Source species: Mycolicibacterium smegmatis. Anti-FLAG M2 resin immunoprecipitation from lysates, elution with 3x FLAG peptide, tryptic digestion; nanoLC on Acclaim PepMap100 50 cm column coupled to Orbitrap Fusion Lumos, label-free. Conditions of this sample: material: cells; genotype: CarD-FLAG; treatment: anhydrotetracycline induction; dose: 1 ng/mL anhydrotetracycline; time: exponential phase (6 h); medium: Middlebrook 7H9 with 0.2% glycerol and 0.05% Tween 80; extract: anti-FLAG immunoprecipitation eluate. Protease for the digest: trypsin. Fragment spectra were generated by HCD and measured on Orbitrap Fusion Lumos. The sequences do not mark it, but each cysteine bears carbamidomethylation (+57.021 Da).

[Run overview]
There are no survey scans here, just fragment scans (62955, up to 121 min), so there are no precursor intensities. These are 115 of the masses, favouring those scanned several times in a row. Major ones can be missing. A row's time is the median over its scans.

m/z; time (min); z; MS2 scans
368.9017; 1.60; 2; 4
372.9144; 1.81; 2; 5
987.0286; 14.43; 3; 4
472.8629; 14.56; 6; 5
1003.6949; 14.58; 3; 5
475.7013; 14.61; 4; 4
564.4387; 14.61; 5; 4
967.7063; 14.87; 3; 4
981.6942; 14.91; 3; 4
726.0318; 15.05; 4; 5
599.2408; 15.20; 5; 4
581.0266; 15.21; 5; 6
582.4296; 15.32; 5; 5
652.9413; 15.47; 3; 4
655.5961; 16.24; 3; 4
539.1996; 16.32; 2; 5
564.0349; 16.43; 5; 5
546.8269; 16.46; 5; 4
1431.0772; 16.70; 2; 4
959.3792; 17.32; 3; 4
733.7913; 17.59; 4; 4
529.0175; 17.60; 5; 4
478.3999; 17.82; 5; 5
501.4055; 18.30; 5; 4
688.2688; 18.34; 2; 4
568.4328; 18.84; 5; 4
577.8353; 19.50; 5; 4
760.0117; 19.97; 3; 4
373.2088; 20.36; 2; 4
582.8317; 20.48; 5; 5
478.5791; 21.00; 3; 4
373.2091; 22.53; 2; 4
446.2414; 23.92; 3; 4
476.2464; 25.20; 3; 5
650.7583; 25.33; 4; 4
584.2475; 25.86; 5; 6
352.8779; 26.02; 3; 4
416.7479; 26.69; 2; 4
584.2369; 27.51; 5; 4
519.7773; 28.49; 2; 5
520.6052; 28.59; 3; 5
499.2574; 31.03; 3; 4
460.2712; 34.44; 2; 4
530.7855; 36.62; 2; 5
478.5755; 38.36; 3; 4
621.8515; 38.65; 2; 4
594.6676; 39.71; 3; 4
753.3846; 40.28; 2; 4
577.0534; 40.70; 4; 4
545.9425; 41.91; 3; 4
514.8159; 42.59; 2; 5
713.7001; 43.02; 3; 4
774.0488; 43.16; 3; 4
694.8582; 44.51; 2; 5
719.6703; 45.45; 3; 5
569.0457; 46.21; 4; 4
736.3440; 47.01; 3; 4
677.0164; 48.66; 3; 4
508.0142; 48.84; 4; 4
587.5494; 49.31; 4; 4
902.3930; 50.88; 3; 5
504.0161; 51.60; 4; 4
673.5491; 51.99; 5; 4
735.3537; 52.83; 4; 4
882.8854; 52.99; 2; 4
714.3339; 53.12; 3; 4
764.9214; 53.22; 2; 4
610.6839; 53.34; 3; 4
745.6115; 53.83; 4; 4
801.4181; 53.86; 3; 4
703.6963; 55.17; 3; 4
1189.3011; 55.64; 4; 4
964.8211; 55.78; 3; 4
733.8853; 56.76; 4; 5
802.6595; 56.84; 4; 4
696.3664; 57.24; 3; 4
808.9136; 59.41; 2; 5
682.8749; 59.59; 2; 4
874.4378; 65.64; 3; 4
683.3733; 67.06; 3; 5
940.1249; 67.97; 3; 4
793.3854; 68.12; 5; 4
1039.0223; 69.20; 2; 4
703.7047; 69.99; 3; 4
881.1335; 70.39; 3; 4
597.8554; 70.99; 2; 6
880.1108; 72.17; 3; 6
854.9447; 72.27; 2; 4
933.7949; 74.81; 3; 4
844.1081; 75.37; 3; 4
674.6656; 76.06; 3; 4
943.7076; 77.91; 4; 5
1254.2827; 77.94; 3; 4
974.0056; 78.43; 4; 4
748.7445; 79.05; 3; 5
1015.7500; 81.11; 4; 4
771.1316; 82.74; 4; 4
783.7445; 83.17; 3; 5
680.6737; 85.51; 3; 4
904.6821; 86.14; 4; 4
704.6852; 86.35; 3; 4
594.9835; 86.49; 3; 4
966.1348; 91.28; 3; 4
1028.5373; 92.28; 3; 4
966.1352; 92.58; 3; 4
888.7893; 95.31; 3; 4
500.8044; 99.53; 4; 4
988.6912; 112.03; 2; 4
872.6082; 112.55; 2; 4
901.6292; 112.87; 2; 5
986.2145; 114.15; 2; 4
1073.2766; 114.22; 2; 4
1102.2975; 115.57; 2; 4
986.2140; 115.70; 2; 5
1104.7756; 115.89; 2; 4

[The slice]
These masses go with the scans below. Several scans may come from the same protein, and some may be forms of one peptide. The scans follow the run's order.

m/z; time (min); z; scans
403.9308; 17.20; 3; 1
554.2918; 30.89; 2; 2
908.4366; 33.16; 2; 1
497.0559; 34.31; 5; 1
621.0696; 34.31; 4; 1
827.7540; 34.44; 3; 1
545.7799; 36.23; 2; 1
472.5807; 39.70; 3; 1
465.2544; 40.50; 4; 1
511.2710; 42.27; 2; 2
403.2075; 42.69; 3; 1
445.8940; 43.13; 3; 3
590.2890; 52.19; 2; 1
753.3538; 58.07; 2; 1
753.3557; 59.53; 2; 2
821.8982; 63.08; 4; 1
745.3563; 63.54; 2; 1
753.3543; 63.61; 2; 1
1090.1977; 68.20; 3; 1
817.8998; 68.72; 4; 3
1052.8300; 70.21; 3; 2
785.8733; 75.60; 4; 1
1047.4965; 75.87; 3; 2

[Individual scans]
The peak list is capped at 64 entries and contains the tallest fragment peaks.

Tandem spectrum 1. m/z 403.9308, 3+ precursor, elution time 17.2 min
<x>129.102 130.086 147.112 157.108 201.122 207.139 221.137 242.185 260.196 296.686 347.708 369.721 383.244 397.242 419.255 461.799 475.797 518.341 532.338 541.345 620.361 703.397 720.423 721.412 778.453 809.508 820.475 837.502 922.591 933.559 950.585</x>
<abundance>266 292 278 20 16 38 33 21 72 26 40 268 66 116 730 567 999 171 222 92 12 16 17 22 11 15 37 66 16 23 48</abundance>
Call: RRQPVTVLLK (confidence 99%)
Protein: DNA-directed RNA polymerase subunit beta (rpoB, P60281)
Peaks accounted for: 475.797 is b8++; 419.255 is b7++; 130.086 is y1-NH3; 147.112 is y1; 369.721 is b6++; 129.102 is y1-H2O; 532.338 is b9++; 397.242 is internal PVTV; 260.196 is y2; 837.502 is b7; 950.585 is b8; 820.475 is b7-NH3; 221.137 is b3++; 933.559 is b8-NH3; 721.412 is b6-NH3; 242.185 is y2-H2O; 157.108 is b2++; 720.423 is b6-H2O; 922.591 is a8; 201.122 is internal VT; 809.508 is a7; 620.361 is b5-NH3

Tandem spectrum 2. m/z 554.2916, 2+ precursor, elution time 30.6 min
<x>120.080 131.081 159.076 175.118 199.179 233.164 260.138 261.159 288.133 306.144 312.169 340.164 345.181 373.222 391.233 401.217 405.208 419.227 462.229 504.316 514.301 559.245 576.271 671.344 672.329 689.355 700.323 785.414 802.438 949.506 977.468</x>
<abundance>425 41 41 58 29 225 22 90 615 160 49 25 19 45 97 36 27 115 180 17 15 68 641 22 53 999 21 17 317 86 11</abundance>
Call: GTFIINGTER (confidence 99%)
Protein: DNA-directed RNA polymerase subunit beta (rpoB, P60281)
Peaks accounted for: 689.355 is y6; 576.271 is y5; 288.133 is b3-H2O; 120.080 is imm F; 802.438 is y7; 233.164 is internal FI-CO; 462.229 is y4; 306.144 is b3; 419.227 is b4; 391.233 is a4; 261.159 is internal FI; 949.506 is y8; 559.245 is y5-NH3; 175.118 is y1; 672.329 is y6-NH3; 131.081 is a2; 159.076 is b2; 401.217 is b4-H2O; 405.208 is y3; 671.344 is y6-H2O; 345.181 is y6++; 785.414 is y7-NH3; 514.301 is b5-H2O

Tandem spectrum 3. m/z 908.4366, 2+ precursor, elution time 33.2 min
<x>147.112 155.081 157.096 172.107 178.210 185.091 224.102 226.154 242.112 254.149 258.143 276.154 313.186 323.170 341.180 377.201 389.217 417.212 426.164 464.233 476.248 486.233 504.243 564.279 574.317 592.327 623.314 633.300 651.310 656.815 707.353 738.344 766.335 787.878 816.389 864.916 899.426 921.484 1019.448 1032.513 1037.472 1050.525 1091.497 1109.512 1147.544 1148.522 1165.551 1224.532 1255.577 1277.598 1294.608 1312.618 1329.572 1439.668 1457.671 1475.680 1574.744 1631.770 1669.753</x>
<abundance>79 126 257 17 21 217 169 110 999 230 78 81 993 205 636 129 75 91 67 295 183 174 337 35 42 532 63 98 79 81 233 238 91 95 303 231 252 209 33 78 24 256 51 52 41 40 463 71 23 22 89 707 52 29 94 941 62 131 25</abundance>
Call: SPGVYFDETIDKSTEK (confidence 99%)
Protein: DNA-directed RNA polymerase subunit beta (rpoB, P60281)
Peaks accounted for: 242.112 is b3; 313.186 is a4; 1475.680 is y12; 1312.618 is y11; 341.180 is b4; 592.327 is y5; 1165.551 is y10; 504.243 is b5; 816.389 is y14++; 464.233 is y4; 157.096 is a2; 1050.525 is y9; 899.426 is prec-H2O++; 738.344 is y12++; 707.353 is y6; 864.916 is y15++; 254.149 is internal PGV; 185.091 is b2; 921.484 is y8; 323.170 is b4-H2O; 476.248 is a5; 486.233 is b5-H2O; 224.102 is b3-H2O; 1631.770 is y14; 377.201 is y3; 155.081 is internal PG; 633.300 is b6-H2O; 787.878 is y13++; 1457.671 is y12-H2O; 766.335 is b7; 417.212 is internal PGVY; 1294.608 is y11-H2O; 656.815 is y11++; 276.154 is y2; 651.310 is b6; 147.112 is y1; 258.143 is y2-H2O; 1032.513 is y9-H2O; 1224.532 is b11; 426.164 is internal YFD; 623.314 is a6; 1574.744 is y13; 1109.512 is b10; 1091.497 is b10-H2O; 574.317 is y5-H2O; 1147.544 is y10-H2O; 1148.522 is y10-NH3; 564.279 is internal PGVYF; 1439.668 is b13; 1669.753 is b15

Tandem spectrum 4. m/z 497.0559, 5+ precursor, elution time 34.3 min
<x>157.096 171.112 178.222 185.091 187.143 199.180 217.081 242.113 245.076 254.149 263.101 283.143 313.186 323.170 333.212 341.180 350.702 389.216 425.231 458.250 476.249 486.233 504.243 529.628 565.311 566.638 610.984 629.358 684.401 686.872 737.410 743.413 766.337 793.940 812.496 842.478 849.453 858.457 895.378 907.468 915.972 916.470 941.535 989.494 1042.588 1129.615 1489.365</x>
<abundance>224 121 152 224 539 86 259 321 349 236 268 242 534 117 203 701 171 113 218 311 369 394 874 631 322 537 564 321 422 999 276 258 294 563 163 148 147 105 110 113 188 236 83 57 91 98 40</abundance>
Against scan 3, the neutral mass is about 665.38 Da heavier. The peaks in common include scan 3's b2, b3, b4, b5 and b7. Moved by the same mass: scan 3's y1 to 812.496 (y7 here), y2 to 941.535 (y8 here), y3 to 1042.588 (y9 here), y4 to 1129.615 (y10 here).
Call: SPGVYFDETIDKSTEKTLHSVK (confidence 99%)
Protein: DNA-directed RNA polymerase subunit beta (rpoB, P60281)
Peaks accounted for: 686.872 is y12++; 504.243 is b5; 341.180 is b4; 529.628 is y14+++; 610.984 is y16+++; 793.940 is y14++; 313.186 is a4; 684.401 is y6; 486.233 is b5-H2O; 476.249 is a5; 245.076 is internal DE; 565.311 is y10++; 629.358 is y11++; 242.113 is b3; 458.250 is y12+++; 766.337 is b7; 263.101 is internal FD; 217.081 is internal DE-CO; 743.413 is y13++; 916.470 is y16++ isotope; 254.149 is internal PGV; 185.091 is b2; 157.096 is a2; 333.212 is y3; 915.972 is y16++; 812.496 is y7; 849.453 is y15-H2O++; 323.170 is b4-H2O; 895.378 is b8; 858.457 is y15++; 1129.615 is y10; 1042.588 is y9; 941.535 is y8

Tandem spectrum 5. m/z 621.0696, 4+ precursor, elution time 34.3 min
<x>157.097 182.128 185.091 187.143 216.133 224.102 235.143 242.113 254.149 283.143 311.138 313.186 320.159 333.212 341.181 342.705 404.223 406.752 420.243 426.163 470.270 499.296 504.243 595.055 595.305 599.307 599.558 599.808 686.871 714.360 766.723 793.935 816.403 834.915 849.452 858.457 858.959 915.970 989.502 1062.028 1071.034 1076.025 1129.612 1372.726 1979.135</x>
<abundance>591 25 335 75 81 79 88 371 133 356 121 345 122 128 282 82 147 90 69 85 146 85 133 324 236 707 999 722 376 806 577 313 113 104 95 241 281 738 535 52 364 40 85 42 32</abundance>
The same neutral mass as scan 4, in a different charge state and at about the same time. Recurring here: scan 4's b4, b5, y3, y10, y12++, y14++, y15++ and y16++.
Call: SPGVYFDETIDKSTEKTLHSVK (confidence 99%)
Protein: DNA-directed RNA polymerase subunit beta (rpoB, P60281)
Peaks accounted for: 599.558 is y21++++ isotope; 714.360 is y18+++; 915.970 is y16++; 599.808 is y21++++ 2nd isotope; 599.307 is y21++++; 157.097 is a2; 989.502 is y17++; 686.871 is y12++; 242.113 is b3; 1071.034 is y18++; 283.143 is internal YF-CO; 313.186 is a4; 185.091 is b2; 793.935 is y14++; 341.181 is b4; 858.959 is y15++ isotope; 858.457 is y15++; 470.270 is y4; 254.149 is internal PGV; 504.243 is b5; 333.212 is y3; 320.159 is internal GVY; 311.138 is internal YF; 849.452 is y15-H2O++; 406.752 is y7++; 1129.612 is y10; 426.163 is internal YFD; 342.705 is y6++; 216.133 is internal KS; 224.102 is b3-H2O; 1062.028 is y18-H2O++; 1372.726 is y12

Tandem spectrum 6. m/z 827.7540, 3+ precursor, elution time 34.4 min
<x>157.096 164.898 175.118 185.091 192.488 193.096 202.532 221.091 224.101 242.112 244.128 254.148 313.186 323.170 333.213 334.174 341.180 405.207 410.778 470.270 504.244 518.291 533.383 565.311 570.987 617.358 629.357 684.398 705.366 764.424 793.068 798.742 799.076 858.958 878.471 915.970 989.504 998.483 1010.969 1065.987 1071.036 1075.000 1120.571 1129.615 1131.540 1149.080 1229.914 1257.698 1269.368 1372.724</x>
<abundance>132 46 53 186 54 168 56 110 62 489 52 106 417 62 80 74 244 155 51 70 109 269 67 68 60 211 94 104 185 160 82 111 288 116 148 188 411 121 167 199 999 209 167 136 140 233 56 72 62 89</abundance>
Same neutral mass as scan 4, at another charge and at about the same time. Shared peaks include scan 4's b4, b5, y3, y6, y10, y10++, y11++ and y16++.
Call: SPGVYFDETIDKSTEKTLHSVK (confidence 99%)
Protein: DNA-directed RNA polymerase subunit beta (rpoB, P60281)
Peaks accounted for: 1071.036 is y18++; 242.112 is b3; 313.186 is a4; 989.504 is y17++; 799.076 is y21+++ isotope; 341.180 is b4; 1149.080 is y20++; 915.970 is y16++; 185.091 is b2; 1120.571 is y19++; 1129.615 is y10; 157.096 is a2; 798.742 is y21+++; 504.244 is b5; 254.148 is internal PGV; 684.398 is y6; 629.357 is y11++; 1372.724 is y12; 333.213 is y3; 470.270 is y4; 565.311 is y10++; 224.101 is b3-H2O; 323.170 is b4-H2O; 244.128 is internal DK

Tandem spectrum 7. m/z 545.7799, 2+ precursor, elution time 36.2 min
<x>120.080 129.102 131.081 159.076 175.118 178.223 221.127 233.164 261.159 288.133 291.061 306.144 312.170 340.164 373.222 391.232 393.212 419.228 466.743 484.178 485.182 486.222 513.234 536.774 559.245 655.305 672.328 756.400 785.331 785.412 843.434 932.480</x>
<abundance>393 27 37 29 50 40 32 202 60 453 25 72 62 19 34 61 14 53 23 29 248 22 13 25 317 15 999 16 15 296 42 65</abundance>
Relative to scan 2, the neutral mass is about 17.02 Da lighter. Recurring here: that scan's b2, b3, b4 and y1. Shifted by that mass: that scan's y5 to 559.245, y6 to 672.328, y7 to 785.412, y8 to 932.480.
Call: GTFIIN(-17.03)GTER (confidence 70%)
Protein: DNA-directed RNA polymerase subunit beta (rpoB, P60281), if the peptide is right
Peaks accounted for: 672.328 is y6; 288.133 is b3-H2O; 120.080 is imm F; 559.245 is y5; 785.412 is y7; 233.164 is internal FI-CO; 306.144 is b3; 932.480 is y8; 391.232 is a4; 261.159 is internal FI; 419.228 is b4; 175.118 is y1; 131.081 is a2; 159.076 is b2; 536.774 is prec-H2O++; 466.743 is y8++; 655.305 is y6-NH3; 393.212 is y7++

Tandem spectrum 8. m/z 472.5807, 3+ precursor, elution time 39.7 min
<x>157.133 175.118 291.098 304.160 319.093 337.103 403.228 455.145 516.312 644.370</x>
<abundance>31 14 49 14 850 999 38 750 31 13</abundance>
Call: ALGWTNEQIVER (confidence 90%)
Protein: DNA-directed RNA polymerase subunit beta (rpoB, P60281)
Peaks accounted for: 403.228 is y3; 157.133 is a2; 516.312 is y4; 304.160 is y2; 175.118 is y1; 644.370 is y5

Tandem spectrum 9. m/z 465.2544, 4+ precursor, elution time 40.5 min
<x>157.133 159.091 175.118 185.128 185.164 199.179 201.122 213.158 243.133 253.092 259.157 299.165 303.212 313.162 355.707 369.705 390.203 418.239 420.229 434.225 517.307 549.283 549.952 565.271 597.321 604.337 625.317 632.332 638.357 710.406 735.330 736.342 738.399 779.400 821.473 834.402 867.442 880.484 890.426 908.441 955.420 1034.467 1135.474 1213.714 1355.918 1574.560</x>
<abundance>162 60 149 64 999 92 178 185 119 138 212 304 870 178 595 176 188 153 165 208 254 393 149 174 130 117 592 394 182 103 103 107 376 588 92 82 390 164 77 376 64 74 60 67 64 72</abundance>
Call: VIPGRGAWLEFDVDKR (confidence 99%)
Protein: DNA-directed RNA polymerase subunit beta (rpoB, P60281)
Peaks accounted for: 185.164 is a2; 303.212 is y2; 625.317 is internal PGRGAW; 779.400 is y6; 632.332 is y5; 549.283 is y14+++; 908.441 is y7; 517.307 is y4; 259.157 is y4++; 390.203 is y6++; 213.158 is b2; 418.239 is y3; 175.118 is y1; 243.133 is internal LE; 890.426 is y7-H2O; 159.091 is imm W

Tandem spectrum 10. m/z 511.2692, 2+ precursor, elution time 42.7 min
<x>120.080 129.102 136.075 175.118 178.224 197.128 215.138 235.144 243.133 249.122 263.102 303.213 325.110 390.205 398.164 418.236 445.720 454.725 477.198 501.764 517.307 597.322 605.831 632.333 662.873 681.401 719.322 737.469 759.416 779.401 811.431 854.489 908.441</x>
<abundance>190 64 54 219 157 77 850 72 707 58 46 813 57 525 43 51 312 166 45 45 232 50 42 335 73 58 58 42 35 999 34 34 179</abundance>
Relative to scan 9, this peptide measures about 836.46 Da lighter. The peaks in common include scan 9's y1, y2, y3, y4, y5, y6 and y7.
Call: LEFDVDKR (confidence 99%)
Protein: DNA-directed RNA polymerase subunit beta (rpoB, P60281)
Peaks accounted for: 779.401 is y6; 215.138 is a2; 303.213 is y2; 243.133 is b2; 390.205 is b3; 632.333 is y5; 445.720 is y7-H2O++; 517.307 is y4; 175.118 is y1; 120.080 is imm F; 908.441 is y7; 454.725 is y7++; 719.322 is b6; 418.236 is y3; 263.102 is internal FD; 477.198 is internal FDVD

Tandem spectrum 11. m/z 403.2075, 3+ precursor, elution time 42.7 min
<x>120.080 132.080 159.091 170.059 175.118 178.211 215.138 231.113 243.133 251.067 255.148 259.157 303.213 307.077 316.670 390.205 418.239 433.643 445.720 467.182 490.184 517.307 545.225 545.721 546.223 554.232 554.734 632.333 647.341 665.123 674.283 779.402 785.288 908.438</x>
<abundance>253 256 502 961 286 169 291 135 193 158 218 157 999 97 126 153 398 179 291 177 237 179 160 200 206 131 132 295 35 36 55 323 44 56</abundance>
Against scan 10, this peptide measures about 186.08 Da heavier. Shared peaks include scan 10's y1, y2, y3, y4, y5, y6 and y7.
Call: WLEFDVDKR (confidence 99%)
Protein: DNA-directed RNA polymerase subunit beta (rpoB, P60281)
Peaks accounted for: 303.213 is y2; 159.091 is imm W; 418.239 is y3; 779.402 is y6; 632.333 is y5; 445.720 is y7-H2O++; 215.138 is internal LE-CO; 175.118 is y1; 120.080 is imm F; 243.133 is internal LE; 517.307 is y4; 259.157 is y4++; 390.205 is y6++; 316.670 is y5++; 908.438 is y7

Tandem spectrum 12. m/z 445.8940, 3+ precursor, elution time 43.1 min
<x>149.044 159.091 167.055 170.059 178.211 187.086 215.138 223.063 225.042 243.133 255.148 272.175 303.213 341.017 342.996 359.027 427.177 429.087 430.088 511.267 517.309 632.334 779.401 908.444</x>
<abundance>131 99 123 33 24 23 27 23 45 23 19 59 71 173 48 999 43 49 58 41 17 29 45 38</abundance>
Compared with scan 11, this peptide measures about 128.06 Da heavier. Recurring here: scan 11's y2, y4, y5, y6 and y7.
Call: GAWLEFDVDKR (confidence 99%)
Protein: DNA-directed RNA polymerase subunit beta (rpoB, P60281)
Peaks accounted for: 159.091 is imm W; 303.213 is y2; 779.401 is y6; 511.267 is y8++; 908.444 is y7; 632.334 is y5; 517.309 is y4

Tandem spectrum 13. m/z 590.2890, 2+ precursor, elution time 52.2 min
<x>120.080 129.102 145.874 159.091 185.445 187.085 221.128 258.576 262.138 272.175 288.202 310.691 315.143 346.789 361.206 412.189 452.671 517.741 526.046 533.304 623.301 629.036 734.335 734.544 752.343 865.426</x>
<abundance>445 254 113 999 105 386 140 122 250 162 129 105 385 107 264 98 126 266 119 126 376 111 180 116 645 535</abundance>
Relative to scan 12, this peptide measures about 156.10 Da lighter. Moved by the same mass: that scan's y4 to 361.206 (y3 here), y6 to 623.301 (y5 here), y7 to 752.343 (y6 here).
Call: GAWLEFDVDK (confidence 99%)
Protein: DNA-directed RNA polymerase subunit beta (rpoB, P60281)
Peaks accounted for: 159.091 is imm W; 752.343 is y6; 865.426 is y7; 120.080 is imm F; 315.143 is b3; 623.301 is y5; 517.741 is y8-NH3++; 361.206 is y3; 129.102 is y1-H2O; 262.138 is y2; 734.335 is y6-H2O

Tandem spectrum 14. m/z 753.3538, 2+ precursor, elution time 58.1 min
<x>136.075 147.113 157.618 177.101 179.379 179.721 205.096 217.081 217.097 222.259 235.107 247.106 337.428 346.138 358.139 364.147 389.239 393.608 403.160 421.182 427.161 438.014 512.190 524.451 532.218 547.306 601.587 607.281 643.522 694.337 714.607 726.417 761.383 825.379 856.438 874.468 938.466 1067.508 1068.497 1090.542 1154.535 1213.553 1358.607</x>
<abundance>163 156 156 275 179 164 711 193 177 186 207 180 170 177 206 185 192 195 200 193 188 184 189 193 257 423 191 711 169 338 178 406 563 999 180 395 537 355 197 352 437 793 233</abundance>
Call: FGFSEIMM(+15.99)GTLEK (confidence 95%)
Protein: DNA-directed RNA polymerase subunit beta (rpoB, P60281)
Peaks accounted for: 825.379 is y7; 205.096 is b2; 761.383 is y7-CH4SO; 938.466 is y8; 1154.535 is y10; 547.306 is y5; 874.468 is y8-CH4SO; 1067.508 is y9; 1090.542 is y10-CH4SO; 694.337 is y6; 177.101 is a2; 1358.607 is y12; 421.182 is b4-H2O; 389.239 is y3; 364.147 is internal FSE; 346.138 is internal FSE-H2O; 147.113 is y1

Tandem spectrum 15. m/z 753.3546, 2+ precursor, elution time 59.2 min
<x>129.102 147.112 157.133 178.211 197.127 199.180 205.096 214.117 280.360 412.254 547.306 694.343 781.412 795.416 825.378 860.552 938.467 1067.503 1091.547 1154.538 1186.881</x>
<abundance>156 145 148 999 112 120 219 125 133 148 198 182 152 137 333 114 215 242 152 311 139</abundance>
The same precursor as scan 14. The peaks in common include that scan's b2, y1, y5, y6, y7, y8, y9 and y10.
Call: FGFSEIMM(+15.99)GTLEK (confidence 95%)
Protein: DNA-directed RNA polymerase subunit beta (rpoB, P60281)
Peaks accounted for: 825.378 is y7; 1154.538 is y10; 1067.503 is y9; 205.096 is b2; 938.467 is y8; 547.306 is y5; 694.343 is y6; 129.102 is y1-H2O; 147.112 is y1

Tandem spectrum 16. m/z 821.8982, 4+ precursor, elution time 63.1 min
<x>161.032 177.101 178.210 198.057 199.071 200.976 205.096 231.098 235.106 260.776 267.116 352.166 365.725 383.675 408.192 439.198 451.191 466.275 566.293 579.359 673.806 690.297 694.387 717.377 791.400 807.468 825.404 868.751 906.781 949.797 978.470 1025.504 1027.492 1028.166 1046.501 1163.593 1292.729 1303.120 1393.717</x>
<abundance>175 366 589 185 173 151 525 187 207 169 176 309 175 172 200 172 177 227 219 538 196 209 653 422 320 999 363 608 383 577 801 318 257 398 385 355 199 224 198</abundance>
Call: FGFSEIM(+15.99)MGTLEKDTTSGTDEALLDIYRK (confidence 45%); or FGFSEIMM(+15.99)GTLEKDTTSGTDEALLDIYRK (confidence 45%)
Protein: DNA-directed RNA polymerase subunit beta (rpoB, P60281)
Peaks accounted for (top candidate): 807.468 is y6; 978.470 is y26+++; 694.387 is y5; 868.751 is y23+++; 579.359 is y4; 205.096 is b2; 1046.501 is y28+++; 177.101 is a2; 1163.593 is y21++; 791.400 is y14++; 352.166 is b3; 1027.492 is y27+++; 466.275 is y3; 235.106 is internal FS; 1393.717 is y12; 439.198 is b4

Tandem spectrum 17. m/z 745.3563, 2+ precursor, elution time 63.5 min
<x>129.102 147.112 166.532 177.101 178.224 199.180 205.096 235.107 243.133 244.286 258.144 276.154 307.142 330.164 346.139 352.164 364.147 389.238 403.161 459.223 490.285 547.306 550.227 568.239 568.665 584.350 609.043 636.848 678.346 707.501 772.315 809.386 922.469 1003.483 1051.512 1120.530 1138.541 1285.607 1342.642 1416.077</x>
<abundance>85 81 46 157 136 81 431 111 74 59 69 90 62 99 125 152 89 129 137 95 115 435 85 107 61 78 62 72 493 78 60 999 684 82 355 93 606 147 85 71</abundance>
Relative to scan 14, this peptide measures about 15.99 Da lighter. Recurring here: that scan's b2, y1, y3 and y5. Shifted by that mass: scan 14's y6 to 678.346, y7 to 809.386, y8 to 922.469, y9 to 1051.512, y10 to 1138.541.
Call: FGFSEIMMGTLEK (confidence 99%)
Protein: DNA-directed RNA polymerase subunit beta (rpoB, P60281)
Peaks accounted for: 809.386 is y7; 922.469 is y8; 1138.541 is y10; 678.346 is y6; 547.306 is y5; 205.096 is b2; 1051.512 is y9; 177.101 is a2; 352.164 is b3; 1285.607 is y11; 389.238 is y3; 346.139 is internal FSE-H2O; 490.285 is y4; 235.107 is internal FS; 568.239 is b5; 330.164 is internal SEI; 1120.530 is y10-H2O; 276.154 is y2; 364.147 is internal FSE; 1342.642 is y12; 129.102 is y1-H2O; 550.227 is b5-H2O; 147.112 is y1; 243.133 is internal EI; 258.144 is y2-H2O

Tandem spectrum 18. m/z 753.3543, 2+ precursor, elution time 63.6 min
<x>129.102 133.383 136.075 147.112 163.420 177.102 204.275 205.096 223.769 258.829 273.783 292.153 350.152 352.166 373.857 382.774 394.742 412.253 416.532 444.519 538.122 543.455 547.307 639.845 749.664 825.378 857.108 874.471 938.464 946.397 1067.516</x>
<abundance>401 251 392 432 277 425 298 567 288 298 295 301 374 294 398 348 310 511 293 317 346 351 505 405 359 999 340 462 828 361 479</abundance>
Same precursor as scan 15, but 4 min later. The peaks in common include that scan's b2, y1, y5, y7, y8 and y9.
Call: FGFSEIMM(+15.99)GTLEK (confidence 55%); or FGFSEIM(+15.99)MGTLEK (confidence 40%)
Protein: DNA-directed RNA polymerase subunit beta (rpoB, P60281)
Peaks accounted for (top candidate): 825.378 is y7; 938.464 is y8; 205.096 is b2; 547.307 is y5; 1067.516 is y9; 874.471 is y8-CH4SO; 147.112 is y1; 177.102 is a2; 129.102 is y1-H2O; 352.166 is b3

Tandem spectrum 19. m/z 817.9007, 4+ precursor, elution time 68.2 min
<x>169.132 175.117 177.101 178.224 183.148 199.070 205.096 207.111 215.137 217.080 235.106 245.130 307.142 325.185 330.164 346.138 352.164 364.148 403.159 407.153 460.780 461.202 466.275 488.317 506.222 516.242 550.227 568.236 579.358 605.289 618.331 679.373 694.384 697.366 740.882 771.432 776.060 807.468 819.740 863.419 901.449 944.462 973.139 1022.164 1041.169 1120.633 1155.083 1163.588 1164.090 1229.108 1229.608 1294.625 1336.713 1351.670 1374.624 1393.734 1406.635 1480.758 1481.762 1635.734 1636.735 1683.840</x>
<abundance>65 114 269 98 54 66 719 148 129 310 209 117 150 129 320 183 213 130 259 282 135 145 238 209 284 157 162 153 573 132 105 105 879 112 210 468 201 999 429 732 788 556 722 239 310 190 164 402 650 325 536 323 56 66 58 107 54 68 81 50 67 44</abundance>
Against scan 17, the neutral mass is about 1778.88 Da heavier. The peaks in common include that scan's b2, b3 and b5.
Call: FGFSEIMMGTLEKDTTSGTDEALLDIYRK (confidence 99%)
Protein: DNA-directed RNA polymerase subunit beta (rpoB, P60281)
Peaks accounted for: 807.468 is y6; 694.384 is y5; 863.419 is y23+++; 973.139 is y26+++; 205.096 is b2; 1164.090 is y21++ isotope; 579.358 is y4; 1229.608 is y22++ isotope; 819.740 is y22+++; 1163.588 is y21++; 1229.108 is y22++; 1294.625 is y23++; 330.164 is internal SEI; 1041.169 is y28+++; 217.080 is internal SE; 177.101 is a2; 1022.164 is y27+++; 466.275 is y3; 352.164 is b3; 740.882 is y13++; 235.106 is internal FS; 776.060 is y21+++; 1120.633 is y9; 346.138 is internal FSE-H2O; 1155.083 is y21-NH3++; 550.227 is b5-H2O; 568.236 is b5; 207.111 is internal FS-CO; 461.202 is internal SEIM; 460.780 is y7++; 364.148 is internal FSE; 215.137 is internal TL; 245.130 is internal IM; 697.366 is y12++; 1393.734 is y12; 618.331 is y10++; 1481.762 is y13 isotope; 1480.758 is y13; 199.070 is internal SE-H2O; 1336.713 is y11

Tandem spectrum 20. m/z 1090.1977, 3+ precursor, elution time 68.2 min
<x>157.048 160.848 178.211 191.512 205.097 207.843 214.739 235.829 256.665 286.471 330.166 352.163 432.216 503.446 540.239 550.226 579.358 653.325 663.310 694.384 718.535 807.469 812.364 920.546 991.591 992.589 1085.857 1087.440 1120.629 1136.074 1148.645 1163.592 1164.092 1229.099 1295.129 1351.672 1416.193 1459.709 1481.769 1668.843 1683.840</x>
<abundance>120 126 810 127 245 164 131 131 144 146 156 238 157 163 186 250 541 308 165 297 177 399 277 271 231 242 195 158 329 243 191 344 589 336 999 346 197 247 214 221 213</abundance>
The same neutral mass as scan 19, at another charge and at about the same time. The peaks in common include scan 19's b2, b3, y4, y5, y6, y9, y21++ and y22++.
Call: FGFSEIMMGTLEKDTTSGTDEALLDIYRK (confidence 90%)
Protein: DNA-directed RNA polymerase subunit beta (rpoB, P60281)
Peaks accounted for: 1164.092 is y21++ isotope; 579.358 is y4; 807.469 is y6; 1163.592 is y21++; 1229.099 is y22++; 1120.629 is y9; 694.384 is y5; 812.364 is b7; 920.546 is y7; 550.226 is b5-H2O; 205.097 is b2; 992.589 is y8 isotope; 352.163 is b3; 991.591 is y8; 663.310 is b6-H2O; 330.166 is internal SEI

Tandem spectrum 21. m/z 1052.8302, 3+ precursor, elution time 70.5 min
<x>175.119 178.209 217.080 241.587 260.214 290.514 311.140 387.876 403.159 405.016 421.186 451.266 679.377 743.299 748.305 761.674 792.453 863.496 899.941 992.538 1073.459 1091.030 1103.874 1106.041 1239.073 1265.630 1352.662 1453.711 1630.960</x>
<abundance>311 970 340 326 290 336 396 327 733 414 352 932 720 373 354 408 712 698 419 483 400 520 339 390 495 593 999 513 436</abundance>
Call: FGFSEIM(+15.99)MGTLEKDTTSGTDEALLDIYR (confidence 50%); or FGFSEIMM(+15.99)GTLEKDTTSGTDEALLDIYR (confidence 40%)
Protein: DNA-directed RNA polymerase subunit beta (rpoB, P60281)
Peaks accounted for (top candidate): 1352.662 is y12; 451.266 is y3; 679.377 is y5; 792.453 is y6; 863.496 is y7; 1265.630 is y11; 1091.030 is y20-NH3++; 1453.711 is y13; 992.538 is y8; 421.186 is b4-H2O; 217.080 is internal SE; 175.119 is y1

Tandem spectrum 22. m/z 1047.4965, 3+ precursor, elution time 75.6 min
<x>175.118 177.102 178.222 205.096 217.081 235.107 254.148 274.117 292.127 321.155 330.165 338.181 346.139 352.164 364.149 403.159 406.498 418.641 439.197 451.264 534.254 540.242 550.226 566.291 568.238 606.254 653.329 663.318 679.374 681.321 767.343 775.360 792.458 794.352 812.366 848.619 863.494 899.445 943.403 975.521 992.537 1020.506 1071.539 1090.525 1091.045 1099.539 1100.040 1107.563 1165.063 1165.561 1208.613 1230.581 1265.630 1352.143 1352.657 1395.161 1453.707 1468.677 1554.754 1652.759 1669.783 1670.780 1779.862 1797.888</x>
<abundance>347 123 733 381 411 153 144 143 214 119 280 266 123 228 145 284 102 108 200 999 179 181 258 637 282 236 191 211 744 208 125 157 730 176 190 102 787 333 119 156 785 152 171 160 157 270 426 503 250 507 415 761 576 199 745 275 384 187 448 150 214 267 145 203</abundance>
Compared with scan 20, this peptide measures about 128.10 Da lighter. The peaks in common include that scan's b2, b3 and b7. Moved by the same mass: scan 20's y4 to 451.264 (y3 here), y5 to 566.291 (y4 here), y6 to 679.374 (y5 here), y7 to 792.458 (y6 here), y8 to 863.494 (y7 here).
Call: FGFSEIMMGTLEKDTTSGTDEALLDIYR (confidence 99%)
Protein: DNA-directed RNA polymerase subunit beta (rpoB, P60281)
Peaks accounted for: 451.264 is y3; 863.494 is y7; 992.537 is y8; 1230.581 is y22++; 1352.657 is y12; 679.374 is y5; 792.458 is y6; 566.291 is y4; 1265.630 is y11; 1165.561 is y21++ isotope; 1107.563 is y9; 1554.754 is y14; 1100.040 is y20++ isotope; 1208.613 is y10; 217.081 is internal SE; 1453.707 is y13; 205.096 is b2; 175.118 is y1; 899.445 is y16++; 568.238 is b5; 330.165 is internal SEI; 1395.161 is y25++; 1099.539 is y20++; 1670.780 is y15 isotope; 338.181 is y2; 550.226 is b5-H2O; 1165.063 is y21++; 352.164 is b3; 1669.783 is y15; 292.127 is internal GFS; 681.321 is b6; 1797.888 is y16; 439.197 is b4; 653.329 is a6; 812.366 is b7; 540.242 is a5; 794.352 is b7-H2O; 235.107 is internal FS; 1020.506 is y18++; 1652.759 is y15-NH3; 364.149 is internal FSE; 1779.862 is y16-H2O; 274.117 is internal GFS-H2O; 346.139 is internal FSE-H2O; 177.102 is a2; 321.155 is y2-NH3; 943.403 is b8

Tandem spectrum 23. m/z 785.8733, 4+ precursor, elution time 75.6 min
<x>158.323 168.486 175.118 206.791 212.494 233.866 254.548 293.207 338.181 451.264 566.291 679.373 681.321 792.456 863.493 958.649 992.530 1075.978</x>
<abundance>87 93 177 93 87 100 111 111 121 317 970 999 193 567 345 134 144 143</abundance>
The same neutral mass as scan 22, at another charge and at about the same time. Recurring here: scan 22's y1, y2, y3, y4, y5, y6, y7 and y8.
Call: FGFSEIMMGTLEKDTTSGTDEALLDIYR (confidence 90%)
Protein: DNA-directed RNA polymerase subunit beta (rpoB, P60281)
Peaks accounted for: 679.373 is y5; 566.291 is y4; 792.456 is y6; 863.493 is y7; 451.264 is y3; 681.321 is b6; 175.118 is y1; 992.530 is y8; 338.181 is y2

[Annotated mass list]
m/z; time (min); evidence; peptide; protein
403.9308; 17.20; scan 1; RRQPVTVLLK; rpoB
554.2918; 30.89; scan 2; GTFIINGTER; rpoB
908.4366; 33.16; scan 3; SPGVYFDETIDKSTEK; rpoB
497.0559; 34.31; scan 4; SPGVYFDETIDKSTEKTLHSVK; rpoB
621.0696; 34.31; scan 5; SPGVYFDETIDKSTEKTLHSVK; rpoB
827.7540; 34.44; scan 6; SPGVYFDETIDKSTEKTLHSVK; rpoB
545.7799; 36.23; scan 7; GTFIIN(-17.03)GTER (uncertain); rpoB, if the peptide is right
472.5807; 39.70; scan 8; ALGWTNEQIVER; rpoB
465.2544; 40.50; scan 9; VIPGRGAWLEFDVDKR; rpoB
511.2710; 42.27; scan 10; LEFDVDKR; rpoB
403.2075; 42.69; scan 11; WLEFDVDKR; rpoB
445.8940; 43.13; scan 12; GAWLEFDVDKR; rpoB
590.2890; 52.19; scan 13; GAWLEFDVDK; rpoB
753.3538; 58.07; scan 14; FGFSEIMM(+15.99)GTLEK; rpoB
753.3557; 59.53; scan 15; FGFSEIMM(+15.99)GTLEK; rpoB
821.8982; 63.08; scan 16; FGFSEIM(+15.99)MGTLEKDTTSGTDEALLDIYRK (site uncertain); rpoB
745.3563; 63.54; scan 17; FGFSEIMMGTLEK; rpoB
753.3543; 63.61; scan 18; FGFSEIMM(+15.99)GTLEK (site uncertain); rpoB
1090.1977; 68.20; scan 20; FGFSEIMMGTLEKDTTSGTDEALLDIYRK; rpoB
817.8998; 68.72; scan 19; FGFSEIMMGTLEKDTTSGTDEALLDIYRK; rpoB
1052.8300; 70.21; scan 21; FGFSEIM(+15.99)MGTLEKDTTSGTDEALLDIYR (site uncertain); rpoB
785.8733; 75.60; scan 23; FGFSEIMMGTLEKDTTSGTDEALLDIYR; rpoB
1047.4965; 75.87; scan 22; FGFSEIMMGTLEKDTTSGTDEALLDIYR; rpoB

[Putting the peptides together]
- Scans 1, 2, 3, 4, 5, 6, 8, 9, 10, 11, 12, 13, 14, 15, 16, 17, 18, 19, 20, 21, 22 and 23: 13 peptides of DNA-directed RNA polymerase subunit beta (rpoB, P60281). These scans cover residues 155-164, 173-210 and 221-271 of its 1169 residues. Scan 7 may belong here too.